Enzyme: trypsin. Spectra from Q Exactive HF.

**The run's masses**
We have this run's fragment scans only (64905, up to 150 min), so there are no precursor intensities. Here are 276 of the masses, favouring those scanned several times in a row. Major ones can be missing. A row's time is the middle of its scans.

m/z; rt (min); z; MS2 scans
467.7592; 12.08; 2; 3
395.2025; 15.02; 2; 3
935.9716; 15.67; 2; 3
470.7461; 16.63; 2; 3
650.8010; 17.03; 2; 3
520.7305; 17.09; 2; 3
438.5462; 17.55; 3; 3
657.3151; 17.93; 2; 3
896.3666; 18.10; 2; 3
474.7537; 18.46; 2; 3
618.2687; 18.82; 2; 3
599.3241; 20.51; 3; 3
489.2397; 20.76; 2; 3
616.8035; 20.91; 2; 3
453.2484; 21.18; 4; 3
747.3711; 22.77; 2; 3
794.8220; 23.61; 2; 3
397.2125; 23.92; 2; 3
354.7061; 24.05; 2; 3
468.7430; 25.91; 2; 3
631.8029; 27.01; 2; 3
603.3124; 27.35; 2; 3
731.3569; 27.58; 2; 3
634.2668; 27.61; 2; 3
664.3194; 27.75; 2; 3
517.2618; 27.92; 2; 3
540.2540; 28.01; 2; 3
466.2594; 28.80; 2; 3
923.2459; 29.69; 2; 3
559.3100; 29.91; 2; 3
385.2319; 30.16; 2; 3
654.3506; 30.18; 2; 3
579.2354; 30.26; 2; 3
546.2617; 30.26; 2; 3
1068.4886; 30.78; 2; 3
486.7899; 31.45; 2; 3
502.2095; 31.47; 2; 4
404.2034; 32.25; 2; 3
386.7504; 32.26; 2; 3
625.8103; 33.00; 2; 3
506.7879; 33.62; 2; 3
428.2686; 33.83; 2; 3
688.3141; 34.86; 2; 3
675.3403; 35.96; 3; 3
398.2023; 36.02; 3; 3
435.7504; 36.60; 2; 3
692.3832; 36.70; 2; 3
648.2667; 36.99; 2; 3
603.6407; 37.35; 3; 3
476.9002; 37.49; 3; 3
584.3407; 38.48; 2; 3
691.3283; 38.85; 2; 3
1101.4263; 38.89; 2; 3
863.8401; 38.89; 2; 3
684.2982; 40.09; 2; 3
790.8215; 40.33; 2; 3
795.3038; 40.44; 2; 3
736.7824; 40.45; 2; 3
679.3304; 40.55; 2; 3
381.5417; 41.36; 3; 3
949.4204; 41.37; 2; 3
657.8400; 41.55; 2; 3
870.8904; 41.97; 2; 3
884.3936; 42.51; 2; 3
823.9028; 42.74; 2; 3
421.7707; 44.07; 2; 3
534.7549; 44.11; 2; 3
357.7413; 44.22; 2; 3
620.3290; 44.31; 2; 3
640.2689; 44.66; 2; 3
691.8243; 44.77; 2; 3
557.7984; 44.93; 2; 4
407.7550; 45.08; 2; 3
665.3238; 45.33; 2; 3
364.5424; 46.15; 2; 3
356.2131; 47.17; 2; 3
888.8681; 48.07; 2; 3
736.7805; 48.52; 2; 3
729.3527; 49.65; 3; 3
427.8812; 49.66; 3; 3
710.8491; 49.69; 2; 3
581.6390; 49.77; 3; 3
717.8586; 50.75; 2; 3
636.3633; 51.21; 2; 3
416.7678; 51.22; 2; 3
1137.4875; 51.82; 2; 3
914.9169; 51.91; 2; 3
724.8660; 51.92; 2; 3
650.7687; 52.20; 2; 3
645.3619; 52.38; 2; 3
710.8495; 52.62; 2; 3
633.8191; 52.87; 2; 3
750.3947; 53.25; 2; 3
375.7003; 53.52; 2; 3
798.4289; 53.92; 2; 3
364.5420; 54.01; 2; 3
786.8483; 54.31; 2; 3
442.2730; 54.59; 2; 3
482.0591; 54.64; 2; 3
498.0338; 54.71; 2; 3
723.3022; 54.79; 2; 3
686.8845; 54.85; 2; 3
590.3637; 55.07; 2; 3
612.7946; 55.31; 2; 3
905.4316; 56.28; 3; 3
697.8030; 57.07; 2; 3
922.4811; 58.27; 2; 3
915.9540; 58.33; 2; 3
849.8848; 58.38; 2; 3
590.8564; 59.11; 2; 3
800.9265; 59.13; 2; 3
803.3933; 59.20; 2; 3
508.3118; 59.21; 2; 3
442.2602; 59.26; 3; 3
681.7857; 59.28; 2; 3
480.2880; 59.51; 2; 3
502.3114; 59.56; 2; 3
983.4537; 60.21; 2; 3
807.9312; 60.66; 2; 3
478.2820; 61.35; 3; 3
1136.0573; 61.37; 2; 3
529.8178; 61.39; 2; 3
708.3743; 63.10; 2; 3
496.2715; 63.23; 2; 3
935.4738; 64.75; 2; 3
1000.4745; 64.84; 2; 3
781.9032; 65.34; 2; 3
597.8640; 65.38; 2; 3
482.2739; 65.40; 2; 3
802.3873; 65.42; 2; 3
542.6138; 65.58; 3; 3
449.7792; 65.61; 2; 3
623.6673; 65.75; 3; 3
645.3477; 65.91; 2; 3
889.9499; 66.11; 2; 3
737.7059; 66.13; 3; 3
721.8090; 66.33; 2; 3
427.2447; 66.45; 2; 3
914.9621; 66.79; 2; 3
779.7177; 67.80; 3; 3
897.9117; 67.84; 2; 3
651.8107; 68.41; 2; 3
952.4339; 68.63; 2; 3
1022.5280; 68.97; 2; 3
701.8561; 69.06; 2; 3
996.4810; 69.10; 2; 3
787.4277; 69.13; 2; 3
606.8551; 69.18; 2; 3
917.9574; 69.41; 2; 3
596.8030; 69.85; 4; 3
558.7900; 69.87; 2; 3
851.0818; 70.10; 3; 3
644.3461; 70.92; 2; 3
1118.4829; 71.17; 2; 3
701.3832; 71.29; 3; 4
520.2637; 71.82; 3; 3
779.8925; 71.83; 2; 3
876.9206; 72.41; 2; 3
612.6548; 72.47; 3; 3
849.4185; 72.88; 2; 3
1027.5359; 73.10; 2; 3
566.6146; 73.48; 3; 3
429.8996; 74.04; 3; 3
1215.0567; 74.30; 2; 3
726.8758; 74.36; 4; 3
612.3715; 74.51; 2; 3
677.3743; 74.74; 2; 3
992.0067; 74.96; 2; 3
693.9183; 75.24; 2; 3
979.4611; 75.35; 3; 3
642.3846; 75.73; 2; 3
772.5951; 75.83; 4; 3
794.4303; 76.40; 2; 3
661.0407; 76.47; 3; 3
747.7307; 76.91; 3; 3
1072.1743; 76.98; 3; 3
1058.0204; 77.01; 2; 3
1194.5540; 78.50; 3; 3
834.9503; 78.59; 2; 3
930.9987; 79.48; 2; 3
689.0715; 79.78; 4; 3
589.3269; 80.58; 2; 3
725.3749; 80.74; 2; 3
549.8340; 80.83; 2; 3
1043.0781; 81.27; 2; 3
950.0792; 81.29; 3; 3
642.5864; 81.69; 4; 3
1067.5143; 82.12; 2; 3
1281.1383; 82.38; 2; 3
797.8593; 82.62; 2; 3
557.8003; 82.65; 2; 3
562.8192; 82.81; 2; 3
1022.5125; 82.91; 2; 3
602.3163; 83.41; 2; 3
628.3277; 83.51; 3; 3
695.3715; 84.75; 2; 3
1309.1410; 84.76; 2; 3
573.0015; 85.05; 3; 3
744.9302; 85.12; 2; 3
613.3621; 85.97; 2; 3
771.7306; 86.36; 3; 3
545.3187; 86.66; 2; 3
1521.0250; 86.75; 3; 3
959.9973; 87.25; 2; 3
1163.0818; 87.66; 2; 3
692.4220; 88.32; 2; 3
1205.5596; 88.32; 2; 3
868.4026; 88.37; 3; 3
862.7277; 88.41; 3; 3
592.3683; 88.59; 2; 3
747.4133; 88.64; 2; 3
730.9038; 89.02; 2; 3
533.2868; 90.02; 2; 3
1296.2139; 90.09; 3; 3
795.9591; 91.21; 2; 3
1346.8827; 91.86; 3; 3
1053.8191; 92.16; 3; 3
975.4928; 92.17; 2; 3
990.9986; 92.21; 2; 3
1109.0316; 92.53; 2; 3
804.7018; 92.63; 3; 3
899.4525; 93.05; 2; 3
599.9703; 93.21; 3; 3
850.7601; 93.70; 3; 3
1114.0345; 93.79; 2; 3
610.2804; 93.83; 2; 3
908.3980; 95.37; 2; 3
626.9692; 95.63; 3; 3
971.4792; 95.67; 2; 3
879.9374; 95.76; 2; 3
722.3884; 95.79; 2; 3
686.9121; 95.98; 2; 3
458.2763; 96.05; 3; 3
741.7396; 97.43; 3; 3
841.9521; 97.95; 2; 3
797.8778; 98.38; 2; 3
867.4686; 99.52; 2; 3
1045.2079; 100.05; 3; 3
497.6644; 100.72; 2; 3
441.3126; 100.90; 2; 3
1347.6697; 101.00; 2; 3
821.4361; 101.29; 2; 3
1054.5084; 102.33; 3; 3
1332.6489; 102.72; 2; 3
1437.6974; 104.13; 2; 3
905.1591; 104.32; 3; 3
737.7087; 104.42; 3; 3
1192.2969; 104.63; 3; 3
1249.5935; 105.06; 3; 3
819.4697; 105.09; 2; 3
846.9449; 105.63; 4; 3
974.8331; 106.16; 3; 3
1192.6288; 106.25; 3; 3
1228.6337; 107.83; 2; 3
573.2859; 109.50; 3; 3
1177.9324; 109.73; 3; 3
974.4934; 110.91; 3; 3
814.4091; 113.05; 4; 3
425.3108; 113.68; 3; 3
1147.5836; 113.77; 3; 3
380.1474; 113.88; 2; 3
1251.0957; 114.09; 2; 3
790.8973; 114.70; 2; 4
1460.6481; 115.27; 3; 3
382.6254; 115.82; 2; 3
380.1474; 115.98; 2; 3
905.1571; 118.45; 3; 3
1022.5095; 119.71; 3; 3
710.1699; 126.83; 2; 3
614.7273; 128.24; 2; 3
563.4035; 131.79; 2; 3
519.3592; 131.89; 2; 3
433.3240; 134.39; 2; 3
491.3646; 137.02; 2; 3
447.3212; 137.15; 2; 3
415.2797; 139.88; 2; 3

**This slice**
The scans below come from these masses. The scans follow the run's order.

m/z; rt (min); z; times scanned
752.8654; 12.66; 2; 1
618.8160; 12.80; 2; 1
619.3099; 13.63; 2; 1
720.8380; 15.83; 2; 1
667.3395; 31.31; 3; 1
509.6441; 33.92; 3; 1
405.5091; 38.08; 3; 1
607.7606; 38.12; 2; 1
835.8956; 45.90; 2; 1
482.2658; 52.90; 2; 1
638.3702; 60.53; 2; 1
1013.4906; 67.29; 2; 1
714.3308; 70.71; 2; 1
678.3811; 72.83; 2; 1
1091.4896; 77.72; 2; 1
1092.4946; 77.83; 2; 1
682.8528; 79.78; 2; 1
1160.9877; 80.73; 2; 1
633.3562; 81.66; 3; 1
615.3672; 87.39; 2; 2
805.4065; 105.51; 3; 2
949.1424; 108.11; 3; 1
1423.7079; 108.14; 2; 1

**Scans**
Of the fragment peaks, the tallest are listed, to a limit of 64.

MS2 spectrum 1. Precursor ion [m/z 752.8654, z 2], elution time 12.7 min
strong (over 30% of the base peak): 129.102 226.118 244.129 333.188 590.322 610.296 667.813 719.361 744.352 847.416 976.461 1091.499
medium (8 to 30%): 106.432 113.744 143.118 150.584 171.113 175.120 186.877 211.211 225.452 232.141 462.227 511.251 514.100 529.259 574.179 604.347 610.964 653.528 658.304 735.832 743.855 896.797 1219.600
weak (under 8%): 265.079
Leading candidate: GLDKDEQEKETGR (very strong, 99%)
Fragment ions:
y10^2: 610.30
y9: 1091.50
y11^2: 667.81
p-NH3^2: 744.35
y8: 976.46
y3: 333.19
DK internal: 244.13
y5: 590.32
y7: 847.42
y6: 719.36
b5: 529.26
p-H2O^2: 743.86
y4: 462.23
a2: 143.12
y2: 232.14
b6: 658.30
b5-H2O: 511.25
b2: 171.11
y10: 1219.60
y1: 175.12

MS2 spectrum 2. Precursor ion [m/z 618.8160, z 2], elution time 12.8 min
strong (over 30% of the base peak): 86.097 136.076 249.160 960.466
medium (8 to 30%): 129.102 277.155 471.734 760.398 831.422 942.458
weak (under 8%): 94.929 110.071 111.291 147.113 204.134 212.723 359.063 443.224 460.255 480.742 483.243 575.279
Leading candidate: YIEAGKDQQGK (very strong, 99%)
Fragment ions:
a2: 249.16
imm. Y: 136.08
y9: 960.47
imm. L/I: 86.10
y1-H2O: 129.10
b2: 277.16
y8: 831.42
y9-H2O: 942.46
y9-H2O^2: 471.73
y7: 760.40
y4-NH3: 443.22
y5: 575.28
y1: 147.11
y2: 204.13
y4: 460.26
y9^2: 480.74

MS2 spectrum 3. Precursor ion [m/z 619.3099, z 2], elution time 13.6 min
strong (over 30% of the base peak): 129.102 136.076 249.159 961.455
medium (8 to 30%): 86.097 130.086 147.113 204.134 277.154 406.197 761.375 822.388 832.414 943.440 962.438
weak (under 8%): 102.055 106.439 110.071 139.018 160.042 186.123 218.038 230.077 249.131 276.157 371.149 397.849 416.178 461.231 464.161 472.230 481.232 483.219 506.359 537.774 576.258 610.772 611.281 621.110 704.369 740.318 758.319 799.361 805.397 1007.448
Compared with scan 2, the neutral mass is about 0.99 Da heavier. Recurring here: scan 2's b2, y1 and y2. Moved by the same mass: scan 2's y4 to 461.23, y5 to 576.26, y7 to 761.38, y8 to 832.41, y9 to 961.46.
Leading candidate: YIEAGKDQQ[Deamidated]GK (moderate, 70%) / YIEAGKDQ[Deamidated]QGK (very weak, 30%)
Fragment ions for the leading candidate:
a2: 249.16
imm. Y: 136.08
y9: 961.46
y1-H2O: 129.10
b2: 277.15
y8: 832.41
y1: 147.11
imm. L/I: 86.10
y7: 761.38
y1-NH3: 130.09
y9-H2O: 943.44
b3: 406.20
y2: 204.13
y10^2: 537.77
y9^2: 481.23
y9-H2O^2: 472.23
y5: 576.26
imm. E: 102.06
y4: 461.23
y2-H2O: 186.12

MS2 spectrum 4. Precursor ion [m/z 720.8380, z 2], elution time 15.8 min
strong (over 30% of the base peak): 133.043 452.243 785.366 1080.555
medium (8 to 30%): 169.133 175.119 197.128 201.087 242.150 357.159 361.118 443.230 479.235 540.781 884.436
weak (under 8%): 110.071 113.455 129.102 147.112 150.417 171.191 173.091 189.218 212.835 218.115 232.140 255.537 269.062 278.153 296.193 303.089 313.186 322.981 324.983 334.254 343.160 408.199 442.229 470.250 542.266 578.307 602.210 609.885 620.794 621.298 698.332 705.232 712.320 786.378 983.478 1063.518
Leading candidate: AEC[Carbamidomethyl]PVVSNNSAHR (very strong, 99%)
Fragment ions:
y10: 1080.56
y7: 785.37
imm. C(cam): 133.04
y8: 884.44
b3: 361.12
y10^2: 540.78
C[Carbamidomethyl]PV internal: 357.16
PV-CO internal: 169.13
b2: 201.09
PV internal: 197.13
y1: 175.12
y11^2 M+1: 621.30
y11^2: 620.79
y6: 698.33
y4: 470.25
a2: 173.09
p-NH3^2: 712.32
imm. H: 110.07

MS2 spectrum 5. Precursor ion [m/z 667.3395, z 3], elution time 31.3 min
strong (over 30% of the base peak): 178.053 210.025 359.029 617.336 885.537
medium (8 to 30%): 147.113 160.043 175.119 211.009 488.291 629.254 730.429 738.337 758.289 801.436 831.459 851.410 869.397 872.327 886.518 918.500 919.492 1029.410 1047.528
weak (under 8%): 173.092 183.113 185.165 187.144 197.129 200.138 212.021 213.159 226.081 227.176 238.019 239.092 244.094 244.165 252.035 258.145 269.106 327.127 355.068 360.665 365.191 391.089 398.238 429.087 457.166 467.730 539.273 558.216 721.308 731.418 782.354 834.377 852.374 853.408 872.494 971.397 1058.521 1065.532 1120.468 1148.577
Leading candidate: QVHC[Carbamidomethyl]VNLTESTIEANKR isolated at M+1 (strong, 90%)
Fragment ions:
y5: 617.34
y6: 730.43
y8: 918.50
y1: 175.12
y4: 488.29
y7: 831.46
y9: 1047.53
b6: 738.34
b7: 851.41
b6-NH3: 721.31
a2: 200.14
b6-H2O^2: 360.67
y10: 1148.58
b8-H2O^2: 467.73
b7-NH3: 834.38
b3: 365.19

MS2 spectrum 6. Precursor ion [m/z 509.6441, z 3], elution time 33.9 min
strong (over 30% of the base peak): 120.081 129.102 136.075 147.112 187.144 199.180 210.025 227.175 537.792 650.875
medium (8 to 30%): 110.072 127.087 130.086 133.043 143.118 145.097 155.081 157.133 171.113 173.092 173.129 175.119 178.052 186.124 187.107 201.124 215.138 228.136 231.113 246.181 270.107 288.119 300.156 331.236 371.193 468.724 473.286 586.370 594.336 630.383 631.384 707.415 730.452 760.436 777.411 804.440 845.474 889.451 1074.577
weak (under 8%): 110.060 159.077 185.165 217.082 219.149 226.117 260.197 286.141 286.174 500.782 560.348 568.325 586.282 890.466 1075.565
Leading candidate: unassigned

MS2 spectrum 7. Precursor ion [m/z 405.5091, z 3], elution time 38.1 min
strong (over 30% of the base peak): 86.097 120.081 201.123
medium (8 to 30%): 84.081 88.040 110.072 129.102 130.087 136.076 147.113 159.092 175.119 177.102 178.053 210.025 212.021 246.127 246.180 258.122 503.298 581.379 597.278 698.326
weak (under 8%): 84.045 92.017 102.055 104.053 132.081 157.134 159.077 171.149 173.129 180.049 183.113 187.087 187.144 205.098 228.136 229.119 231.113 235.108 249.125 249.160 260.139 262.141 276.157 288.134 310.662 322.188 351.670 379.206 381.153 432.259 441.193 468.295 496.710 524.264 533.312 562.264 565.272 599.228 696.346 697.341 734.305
Leading candidate: GFEFGDHYDK (very strong, 99%)
Fragment ions:
imm. F: 120.08
a2: 177.10
y1: 147.11
imm. K-NH3: 84.08
y1-H2O: 129.10
imm. H: 110.07
imm. Y: 136.08
y1-NH3: 130.09
imm. D: 88.04
y6: 734.31
imm. E-H2O: 84.05
b2-H2O: 187.09
imm. E: 102.06
y8-H2O^2: 496.71
y2: 262.14
y7^2: 441.19
b2: 205.10
y4: 562.26

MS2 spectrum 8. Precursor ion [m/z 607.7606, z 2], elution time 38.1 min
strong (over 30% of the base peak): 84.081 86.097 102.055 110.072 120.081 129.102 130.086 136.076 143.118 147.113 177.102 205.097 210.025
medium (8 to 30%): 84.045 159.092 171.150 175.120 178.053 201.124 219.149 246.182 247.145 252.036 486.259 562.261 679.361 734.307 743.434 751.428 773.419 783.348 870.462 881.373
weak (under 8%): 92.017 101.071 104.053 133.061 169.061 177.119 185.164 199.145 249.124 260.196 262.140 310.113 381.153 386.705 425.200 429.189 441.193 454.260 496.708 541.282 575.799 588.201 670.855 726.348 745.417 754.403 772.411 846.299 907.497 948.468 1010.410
Same neutral mass as scan 7, at another charge and at about the same time. Shared peaks include scan 7's b2, y1, y2, y4, y6 and y7^2.
Leading candidate: GFEFGDHYDK (very strong, 99%)
Fragment ions:
a2: 177.10
imm. F: 120.08
y1: 147.11
y1-H2O: 129.10
b2: 205.10
imm. K-NH3: 84.08
imm. H: 110.07
y1-NH3: 130.09
imm. E: 102.06
imm. Y: 136.08
y7: 881.37
imm. E-H2O: 84.05
y6: 734.31
y4: 562.26
y8-H2O^2: 496.71
y8: 1010.41
y7^2: 441.19
y2: 262.14
y3: 425.20
GDH internal: 310.11

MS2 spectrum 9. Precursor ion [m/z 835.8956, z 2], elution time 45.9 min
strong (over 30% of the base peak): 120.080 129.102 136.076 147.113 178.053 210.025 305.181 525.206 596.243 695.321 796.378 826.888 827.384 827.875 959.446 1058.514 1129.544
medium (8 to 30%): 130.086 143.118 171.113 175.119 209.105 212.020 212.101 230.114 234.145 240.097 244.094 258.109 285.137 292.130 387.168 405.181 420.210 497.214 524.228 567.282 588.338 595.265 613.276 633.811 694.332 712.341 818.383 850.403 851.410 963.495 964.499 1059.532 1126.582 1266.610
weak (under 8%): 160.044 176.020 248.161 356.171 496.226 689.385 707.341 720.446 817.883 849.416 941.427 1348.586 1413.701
Leading candidate: QEFHAVYTQFDGTK (very strong, 99%)
Fragment ions:
p-NH3^2: 827.38
y3: 305.18
y10: 1129.54
y8: 959.45
p-H2O^2: 826.89
y9: 1058.51
y1: 147.11
imm. Y: 136.08
b6-NH3: 695.32
y1-H2O: 129.10
b5-NH3: 596.24
b4-NH3: 525.21
y7: 796.38
imm. F: 120.08
y4: 420.21
b2-H2O: 240.10
y11: 1266.61
y1-NH3: 130.09
y5: 567.28
AV internal: 171.11
b5-H2O: 595.27
b3: 405.18
AV-CO internal: 143.12
b3-H2O: 387.17
FH internal: 285.14
b2: 258.11
b6-H2O: 694.33
b4-H2O: 524.23
HA internal: 209.11
b6: 712.34
b5: 613.28
a2: 230.11
y11^2: 633.81
y2: 248.16
b11-H2O: 1348.59
FHA internal: 356.17
y12: 1413.70
y8-H2O: 941.43
y12^2: 707.34

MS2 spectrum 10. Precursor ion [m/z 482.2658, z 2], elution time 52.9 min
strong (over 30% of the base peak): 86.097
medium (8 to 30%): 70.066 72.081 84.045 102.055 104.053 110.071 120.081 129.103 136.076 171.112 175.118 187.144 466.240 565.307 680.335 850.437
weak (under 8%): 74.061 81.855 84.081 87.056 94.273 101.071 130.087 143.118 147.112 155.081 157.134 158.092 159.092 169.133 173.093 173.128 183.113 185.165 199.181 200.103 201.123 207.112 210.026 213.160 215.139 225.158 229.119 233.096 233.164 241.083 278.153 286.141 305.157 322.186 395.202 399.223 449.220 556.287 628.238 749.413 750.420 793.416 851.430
Leading candidate: LGLDVAGYR (very strong, 99%)
Fragment ions:
imm. L/I: 86.10
y4: 466.24
imm. V: 72.08
y6: 680.34
y5: 565.31
b2: 171.11
y8: 850.44
y1: 175.12
imm. Y: 136.08
a2: 143.12
y3: 395.20
y7: 793.42
LD-CO internal: 201.12
b4: 399.22
GLD internal: 286.14
y1-NH3: 158.09
LD internal: 229.12

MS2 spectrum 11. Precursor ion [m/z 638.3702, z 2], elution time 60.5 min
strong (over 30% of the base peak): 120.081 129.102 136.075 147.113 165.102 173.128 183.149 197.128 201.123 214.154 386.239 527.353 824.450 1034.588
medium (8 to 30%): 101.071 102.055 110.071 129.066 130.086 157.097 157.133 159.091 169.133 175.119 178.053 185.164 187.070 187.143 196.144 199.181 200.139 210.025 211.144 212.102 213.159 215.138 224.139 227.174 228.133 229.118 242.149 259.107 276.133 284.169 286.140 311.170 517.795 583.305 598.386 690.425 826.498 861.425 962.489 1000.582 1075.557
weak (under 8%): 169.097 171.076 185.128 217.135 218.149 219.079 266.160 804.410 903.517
Leading candidate: QIPIIQSTTFK (strong, 90%)
Fragment ions:
imm. F: 120.08
a2: 214.15
y9: 1034.59
y1-H2O: 129.10
y1: 147.11
y7: 824.45
a1: 101.07
y9^2: 517.80
b2: 242.15
y1-NH3: 130.09
y5: 583.31
b2-H2O: 224.14

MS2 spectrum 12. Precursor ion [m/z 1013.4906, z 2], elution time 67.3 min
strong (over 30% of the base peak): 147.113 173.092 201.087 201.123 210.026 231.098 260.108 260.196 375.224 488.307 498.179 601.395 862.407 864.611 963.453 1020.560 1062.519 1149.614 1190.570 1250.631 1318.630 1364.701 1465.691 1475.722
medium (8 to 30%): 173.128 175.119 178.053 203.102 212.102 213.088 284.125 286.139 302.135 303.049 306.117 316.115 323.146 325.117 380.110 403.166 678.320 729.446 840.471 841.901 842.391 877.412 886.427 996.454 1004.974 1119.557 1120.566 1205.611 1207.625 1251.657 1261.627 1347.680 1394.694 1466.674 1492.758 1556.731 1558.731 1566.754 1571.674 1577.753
Leading candidate: SIMQTFGAQVTPSPSMSTR (very strong, 99%)
Fragment ions:
y8: 862.41
y9: 963.45
y13: 1318.63
y10: 1062.52
y14: 1465.69
b2: 201.12
y11: 1190.57
y15: 1566.75
y1: 175.12
y6: 678.32
b12: 1261.63
a2: 173.13
p-NH3^2: 1004.97
TPS internal: 286.14
SPSM internal: 403.17

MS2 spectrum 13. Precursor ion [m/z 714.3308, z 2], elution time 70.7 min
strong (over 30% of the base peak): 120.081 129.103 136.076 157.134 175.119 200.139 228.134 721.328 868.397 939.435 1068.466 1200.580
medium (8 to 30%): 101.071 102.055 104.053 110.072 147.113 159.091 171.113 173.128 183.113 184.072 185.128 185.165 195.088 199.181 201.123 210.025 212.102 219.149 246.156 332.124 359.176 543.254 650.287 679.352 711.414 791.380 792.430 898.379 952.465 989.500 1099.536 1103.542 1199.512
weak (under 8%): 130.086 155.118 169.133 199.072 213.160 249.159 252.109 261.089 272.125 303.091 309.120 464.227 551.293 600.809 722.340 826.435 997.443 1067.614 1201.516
Leading candidate: NLMEAFAGESMAR isolated at M+1 (very strong, 99%)
Fragment ions:
imm. F: 120.08
a2: 200.14
b2: 228.13
y1: 175.12
y9: 939.44
y8: 868.40
y7: 721.33
y10: 1068.47
y11: 1199.51
b3: 359.18
imm. M: 104.05
y6: 650.29
y2: 246.16
imm. E: 102.06
y4: 464.23
ME internal: 261.09

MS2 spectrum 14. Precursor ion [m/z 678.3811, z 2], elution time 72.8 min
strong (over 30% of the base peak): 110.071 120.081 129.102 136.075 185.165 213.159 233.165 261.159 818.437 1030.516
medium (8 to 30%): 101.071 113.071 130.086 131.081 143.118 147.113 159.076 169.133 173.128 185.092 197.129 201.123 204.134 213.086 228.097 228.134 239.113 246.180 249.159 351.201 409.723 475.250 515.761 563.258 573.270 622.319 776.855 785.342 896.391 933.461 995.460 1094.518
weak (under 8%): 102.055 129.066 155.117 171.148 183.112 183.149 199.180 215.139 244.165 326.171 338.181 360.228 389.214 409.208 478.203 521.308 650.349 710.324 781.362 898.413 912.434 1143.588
Leading candidate: VILPDPVFNDVK (very strong, 99%)
Fragment ions:
b2: 213.16
a2: 185.17
y7: 818.44
imm. F: 120.08
y9: 1030.52
y1-H2O: 129.10
PD internal: 213.09
y1: 147.11
y7^2: 409.72
y1-NH3: 130.09
y9^2: 515.76
PV-CO internal: 169.13
y5: 622.32
y2: 246.18
PD-CO internal: 185.09
y8: 933.46
PV internal: 197.13
y4: 475.25
PDPV internal: 409.21
y10: 1143.59
LPD internal: 326.17

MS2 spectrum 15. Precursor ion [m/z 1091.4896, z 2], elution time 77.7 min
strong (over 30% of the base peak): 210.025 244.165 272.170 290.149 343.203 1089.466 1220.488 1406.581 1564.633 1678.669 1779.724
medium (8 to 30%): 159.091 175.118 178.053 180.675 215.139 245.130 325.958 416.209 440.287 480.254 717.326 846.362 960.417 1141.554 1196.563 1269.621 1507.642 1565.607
Leading candidate: AAFITNGTWMENEMQDAPR (very strong, 99%)
Fragment ions:
y10: 1220.49
y13: 1564.63
y11: 1406.58
y15: 1779.72
b3: 290.15
y3: 343.20
y14: 1678.67
y9: 1089.47
y2: 272.17
y12: 1507.64
y1: 175.12
y8: 960.42
imm. W: 159.09
y6: 717.33
IT internal: 215.14
y7: 846.36

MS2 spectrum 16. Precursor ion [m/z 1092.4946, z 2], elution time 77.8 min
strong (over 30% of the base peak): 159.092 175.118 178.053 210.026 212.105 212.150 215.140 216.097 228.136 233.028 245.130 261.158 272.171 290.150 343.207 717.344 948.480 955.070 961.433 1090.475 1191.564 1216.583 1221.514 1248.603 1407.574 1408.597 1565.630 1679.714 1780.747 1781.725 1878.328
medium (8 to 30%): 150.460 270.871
Leading candidate: AAFITNGTWMEN[Deamidated]EMQDAPR isolated at M+1 (moderate, 70%)
Fragment ions:
y15: 1780.75
y3: 343.21
b3: 290.15
imm. W: 159.09
y11: 1407.57
y6: 717.34
y13: 1565.63
y2: 272.17
y1: 175.12

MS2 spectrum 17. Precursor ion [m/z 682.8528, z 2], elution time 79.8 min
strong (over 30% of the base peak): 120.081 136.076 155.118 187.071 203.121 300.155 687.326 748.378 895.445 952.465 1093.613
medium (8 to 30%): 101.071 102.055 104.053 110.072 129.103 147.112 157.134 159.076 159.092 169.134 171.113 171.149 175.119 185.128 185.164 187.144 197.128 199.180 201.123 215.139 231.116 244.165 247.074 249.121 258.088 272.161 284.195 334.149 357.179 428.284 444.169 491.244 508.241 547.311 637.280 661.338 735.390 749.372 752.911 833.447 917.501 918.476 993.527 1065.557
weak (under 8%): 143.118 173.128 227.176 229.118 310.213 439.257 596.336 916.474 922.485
Leading candidate: GEILGFSGLMGAGR (very strong, 99%)
Fragment ions:
y10: 952.47
imm. F: 120.08
b3: 300.16
y8: 748.38
b2: 187.07
y9: 895.45
ILG internal: 284.20
y11: 1065.56
y1: 175.12
imm. E: 102.06
y7: 661.34
a3: 272.16
y5: 491.24
imm. M: 104.05
a2: 159.08

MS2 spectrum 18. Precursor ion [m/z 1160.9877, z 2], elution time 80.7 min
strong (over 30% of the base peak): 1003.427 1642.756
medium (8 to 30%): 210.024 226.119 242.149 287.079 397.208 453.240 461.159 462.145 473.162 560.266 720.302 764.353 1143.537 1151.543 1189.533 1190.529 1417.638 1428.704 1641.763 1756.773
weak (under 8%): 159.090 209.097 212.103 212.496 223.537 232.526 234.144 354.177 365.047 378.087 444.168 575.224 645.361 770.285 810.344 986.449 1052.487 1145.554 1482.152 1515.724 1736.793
Leading candidate: GC[Carbamidomethyl]C[Carbamidomethyl]WN[Deamidated]PQGAVSVPWC[Carbamidomethyl]YYSK isolated at M+1 (weak, 50%) / GC[Carbamidomethyl]C[Carbamidomethyl]WNPQ[Deamidated]GAVSVPWC[Carbamidomethyl]YYSK isolated at M+1 (very weak, 35%)
Fragment ions for the leading candidate:
y7: 1003.43
y14 M+1: 1642.76
y9 M+1: 1190.53
y9: 1189.53
y13-NH3^2: 764.35
y5: 720.30
PQGAV internal: 453.24
y4: 560.27
y14: 1641.76
y15: 1756.77
y3: 397.21
y2: 234.14
PWC[Carbamidomethyl] internal: 444.17
b3: 378.09
PQGA internal: 354.18
imm. W: 159.09

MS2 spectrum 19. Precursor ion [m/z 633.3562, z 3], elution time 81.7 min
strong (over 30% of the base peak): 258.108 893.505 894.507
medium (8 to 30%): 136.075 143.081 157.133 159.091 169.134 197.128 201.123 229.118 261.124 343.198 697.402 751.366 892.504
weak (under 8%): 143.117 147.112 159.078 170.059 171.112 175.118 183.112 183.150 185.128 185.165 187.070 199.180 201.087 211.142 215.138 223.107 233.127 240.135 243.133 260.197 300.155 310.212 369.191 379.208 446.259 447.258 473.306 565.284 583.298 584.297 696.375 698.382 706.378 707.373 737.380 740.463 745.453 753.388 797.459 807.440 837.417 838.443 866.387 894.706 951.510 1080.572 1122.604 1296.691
Leading candidate: no peptide assigned

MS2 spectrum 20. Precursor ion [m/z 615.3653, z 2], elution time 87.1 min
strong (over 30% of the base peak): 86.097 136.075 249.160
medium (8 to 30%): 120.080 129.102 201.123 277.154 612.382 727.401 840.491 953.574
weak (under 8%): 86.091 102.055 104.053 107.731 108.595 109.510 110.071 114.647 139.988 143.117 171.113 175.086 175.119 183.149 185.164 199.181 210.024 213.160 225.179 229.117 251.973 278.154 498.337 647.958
Leading candidate: LYLLDNPLLR (very strong, 99%)
Fragment ions:
imm. L/I: 86.10
imm. Y: 136.08
a2: 249.16
y8: 953.57
b2: 277.15
y7: 840.49
y6: 727.40
LD-CO internal: 201.12
y5: 612.38
y1: 175.12
y4: 498.34
LD internal: 229.12

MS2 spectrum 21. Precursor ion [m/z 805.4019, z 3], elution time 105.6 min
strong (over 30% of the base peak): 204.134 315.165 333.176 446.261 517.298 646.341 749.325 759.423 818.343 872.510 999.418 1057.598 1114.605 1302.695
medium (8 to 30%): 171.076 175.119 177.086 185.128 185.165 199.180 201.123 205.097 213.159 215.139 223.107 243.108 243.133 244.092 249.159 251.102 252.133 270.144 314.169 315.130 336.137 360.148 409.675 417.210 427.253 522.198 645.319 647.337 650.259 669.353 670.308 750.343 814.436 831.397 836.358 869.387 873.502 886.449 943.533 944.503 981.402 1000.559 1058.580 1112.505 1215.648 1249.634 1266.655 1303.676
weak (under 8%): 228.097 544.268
Leading candidate: FGMADQVSYISTGGGALLEAIEGK (very strong, 99%)
Fragment ions:
y7: 759.42
y6: 646.34
y12: 1114.61
y8: 872.51
y5: 517.30
y3: 333.18
y3-H2O: 315.17
y2: 204.13
y11: 1057.60
y4: 446.26
b8-H2O: 818.34
y14: 1302.70
b9: 999.42
b7: 749.33
b9-H2O: 981.40
y13: 1215.65
b8: 836.36
y9: 943.53
y10: 1000.56
LEA internal: 314.17
b10: 1112.51
LE-CO internal: 215.14
SY-CO internal: 223.11
AL internal: 185.13
SY internal: 251.10
b5: 522.20
b2: 205.10
LE internal: 243.13
ALLE internal: 427.25
b3: 336.14
DQ internal: 244.09
ADQ internal: 315.13
IS internal: 201.12
b6: 650.26
GGGA internal: 243.11

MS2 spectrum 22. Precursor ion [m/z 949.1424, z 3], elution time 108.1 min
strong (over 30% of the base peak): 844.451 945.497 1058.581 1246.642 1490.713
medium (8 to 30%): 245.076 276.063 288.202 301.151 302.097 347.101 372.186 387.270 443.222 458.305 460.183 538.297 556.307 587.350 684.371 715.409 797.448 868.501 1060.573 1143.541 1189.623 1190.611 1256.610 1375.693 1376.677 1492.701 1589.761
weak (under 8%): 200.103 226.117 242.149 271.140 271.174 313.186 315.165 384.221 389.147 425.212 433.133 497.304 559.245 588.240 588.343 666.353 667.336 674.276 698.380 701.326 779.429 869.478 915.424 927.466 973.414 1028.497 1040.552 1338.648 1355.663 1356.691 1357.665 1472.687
Leading candidate: TAQAALQIAC[Carbamidomethyl]DLVDEGMITEQEAVLR (very strong, 99%)
Fragment ions:
y8: 945.50
y9: 1058.58
y11: 1246.64
y7: 844.45
y13: 1490.71
y6: 715.41
y2: 288.20
b8: 797.45
y4: 458.31
DEG internal: 302.10
b5: 443.22
b6: 556.31
y3: 387.27
y10: 1189.62
b11: 1143.54
b7: 684.37
IAC[Carbamidomethyl]D internal: 460.18
y5: 587.35
b3: 301.15
y12: 1375.69
AC[Carbamidomethyl]D internal: 347.10
b6-H2O: 538.30
C[Carbamidomethyl]D internal: 276.06
b4: 372.19
y14: 1589.76
DE internal: 245.08
AQ internal: 200.10
b5-H2O: 425.21
y12-H2O: 1357.67
LQ internal: 242.15
b8-H2O: 779.43
C[Carbamidomethyl]DL internal: 389.15
y13-H2O: 1472.69
AQA internal: 271.14
b7-NH3: 667.34
QAAL internal: 384.22
ALQ internal: 313.19
y6-NH3: 698.38
b7-H2O: 666.35
y2-NH3: 271.17

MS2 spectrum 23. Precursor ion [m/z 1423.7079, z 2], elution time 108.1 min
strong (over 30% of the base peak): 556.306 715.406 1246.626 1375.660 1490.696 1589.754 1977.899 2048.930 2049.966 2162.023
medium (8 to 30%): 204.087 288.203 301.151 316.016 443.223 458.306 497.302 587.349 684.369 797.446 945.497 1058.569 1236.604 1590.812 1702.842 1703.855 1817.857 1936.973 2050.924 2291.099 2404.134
Leading candidate: TAQAALQIAC[Carbamidomethyl]DLVDEGMITEQEAVLR isolated at M+1 (very strong, 99%)
Fragment ions:
y18: 2048.93
y13: 1490.70
y17: 1977.90
y14: 1589.75
y11: 1246.63
y19: 2162.02
y12: 1375.66
b6: 556.31
y6: 715.41
y15 M+1: 1703.86
y8: 945.50
b7: 684.37
b3: 301.15
b5: 443.22
b8: 797.45
y15: 1702.84
y16: 1817.86
y4: 458.31
y5: 587.35
y2: 288.20
y9: 1058.57

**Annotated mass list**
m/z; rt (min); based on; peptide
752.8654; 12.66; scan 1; GLDKDEQEKETGR
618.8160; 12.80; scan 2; YIEAGKDQQGK
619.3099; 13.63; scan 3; YIEAGKDQQ[Deamidated]GK (site uncertain)
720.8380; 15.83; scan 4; AEC[Carbamidomethyl]PVVSNNSAHR
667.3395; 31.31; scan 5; QVHC[Carbamidomethyl]VNLTESTIEANKR isolated at M+1
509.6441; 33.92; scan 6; not assigned
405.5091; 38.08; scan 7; GFEFGDHYDK
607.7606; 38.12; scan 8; GFEFGDHYDK
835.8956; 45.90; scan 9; QEFHAVYTQFDGTK
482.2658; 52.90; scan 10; LGLDVAGYR
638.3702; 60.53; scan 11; QIPIIQSTTFK
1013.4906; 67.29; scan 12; SIMQTFGAQVTPSPSMSTR
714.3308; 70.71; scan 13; NLMEAFAGESMAR isolated at M+1
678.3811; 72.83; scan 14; VILPDPVFNDVK
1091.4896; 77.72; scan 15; AAFITNGTWMENEMQDAPR
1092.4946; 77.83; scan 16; AAFITNGTWMEN[Deamidated]EMQDAPR isolated at M+1 (uncertain)
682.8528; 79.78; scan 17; GEILGFSGLMGAGR
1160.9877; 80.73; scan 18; GC[Carbamidomethyl]C[Carbamidomethyl]WN[Deamidated]PQGAVSVPWC[Carbamidomethyl]YYSK isolated at M+1 (uncertain)
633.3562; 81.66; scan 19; not assigned
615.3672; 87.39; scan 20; LYLLDNPLLR
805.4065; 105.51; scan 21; FGMADQVSYISTGGGALLEAIEGK
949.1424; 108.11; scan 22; TAQAALQIAC[Carbamidomethyl]DLVDEGMITEQEAVLR
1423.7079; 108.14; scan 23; TAQAALQIAC[Carbamidomethyl]DLVDEGMITEQEAVLR isolated at M+1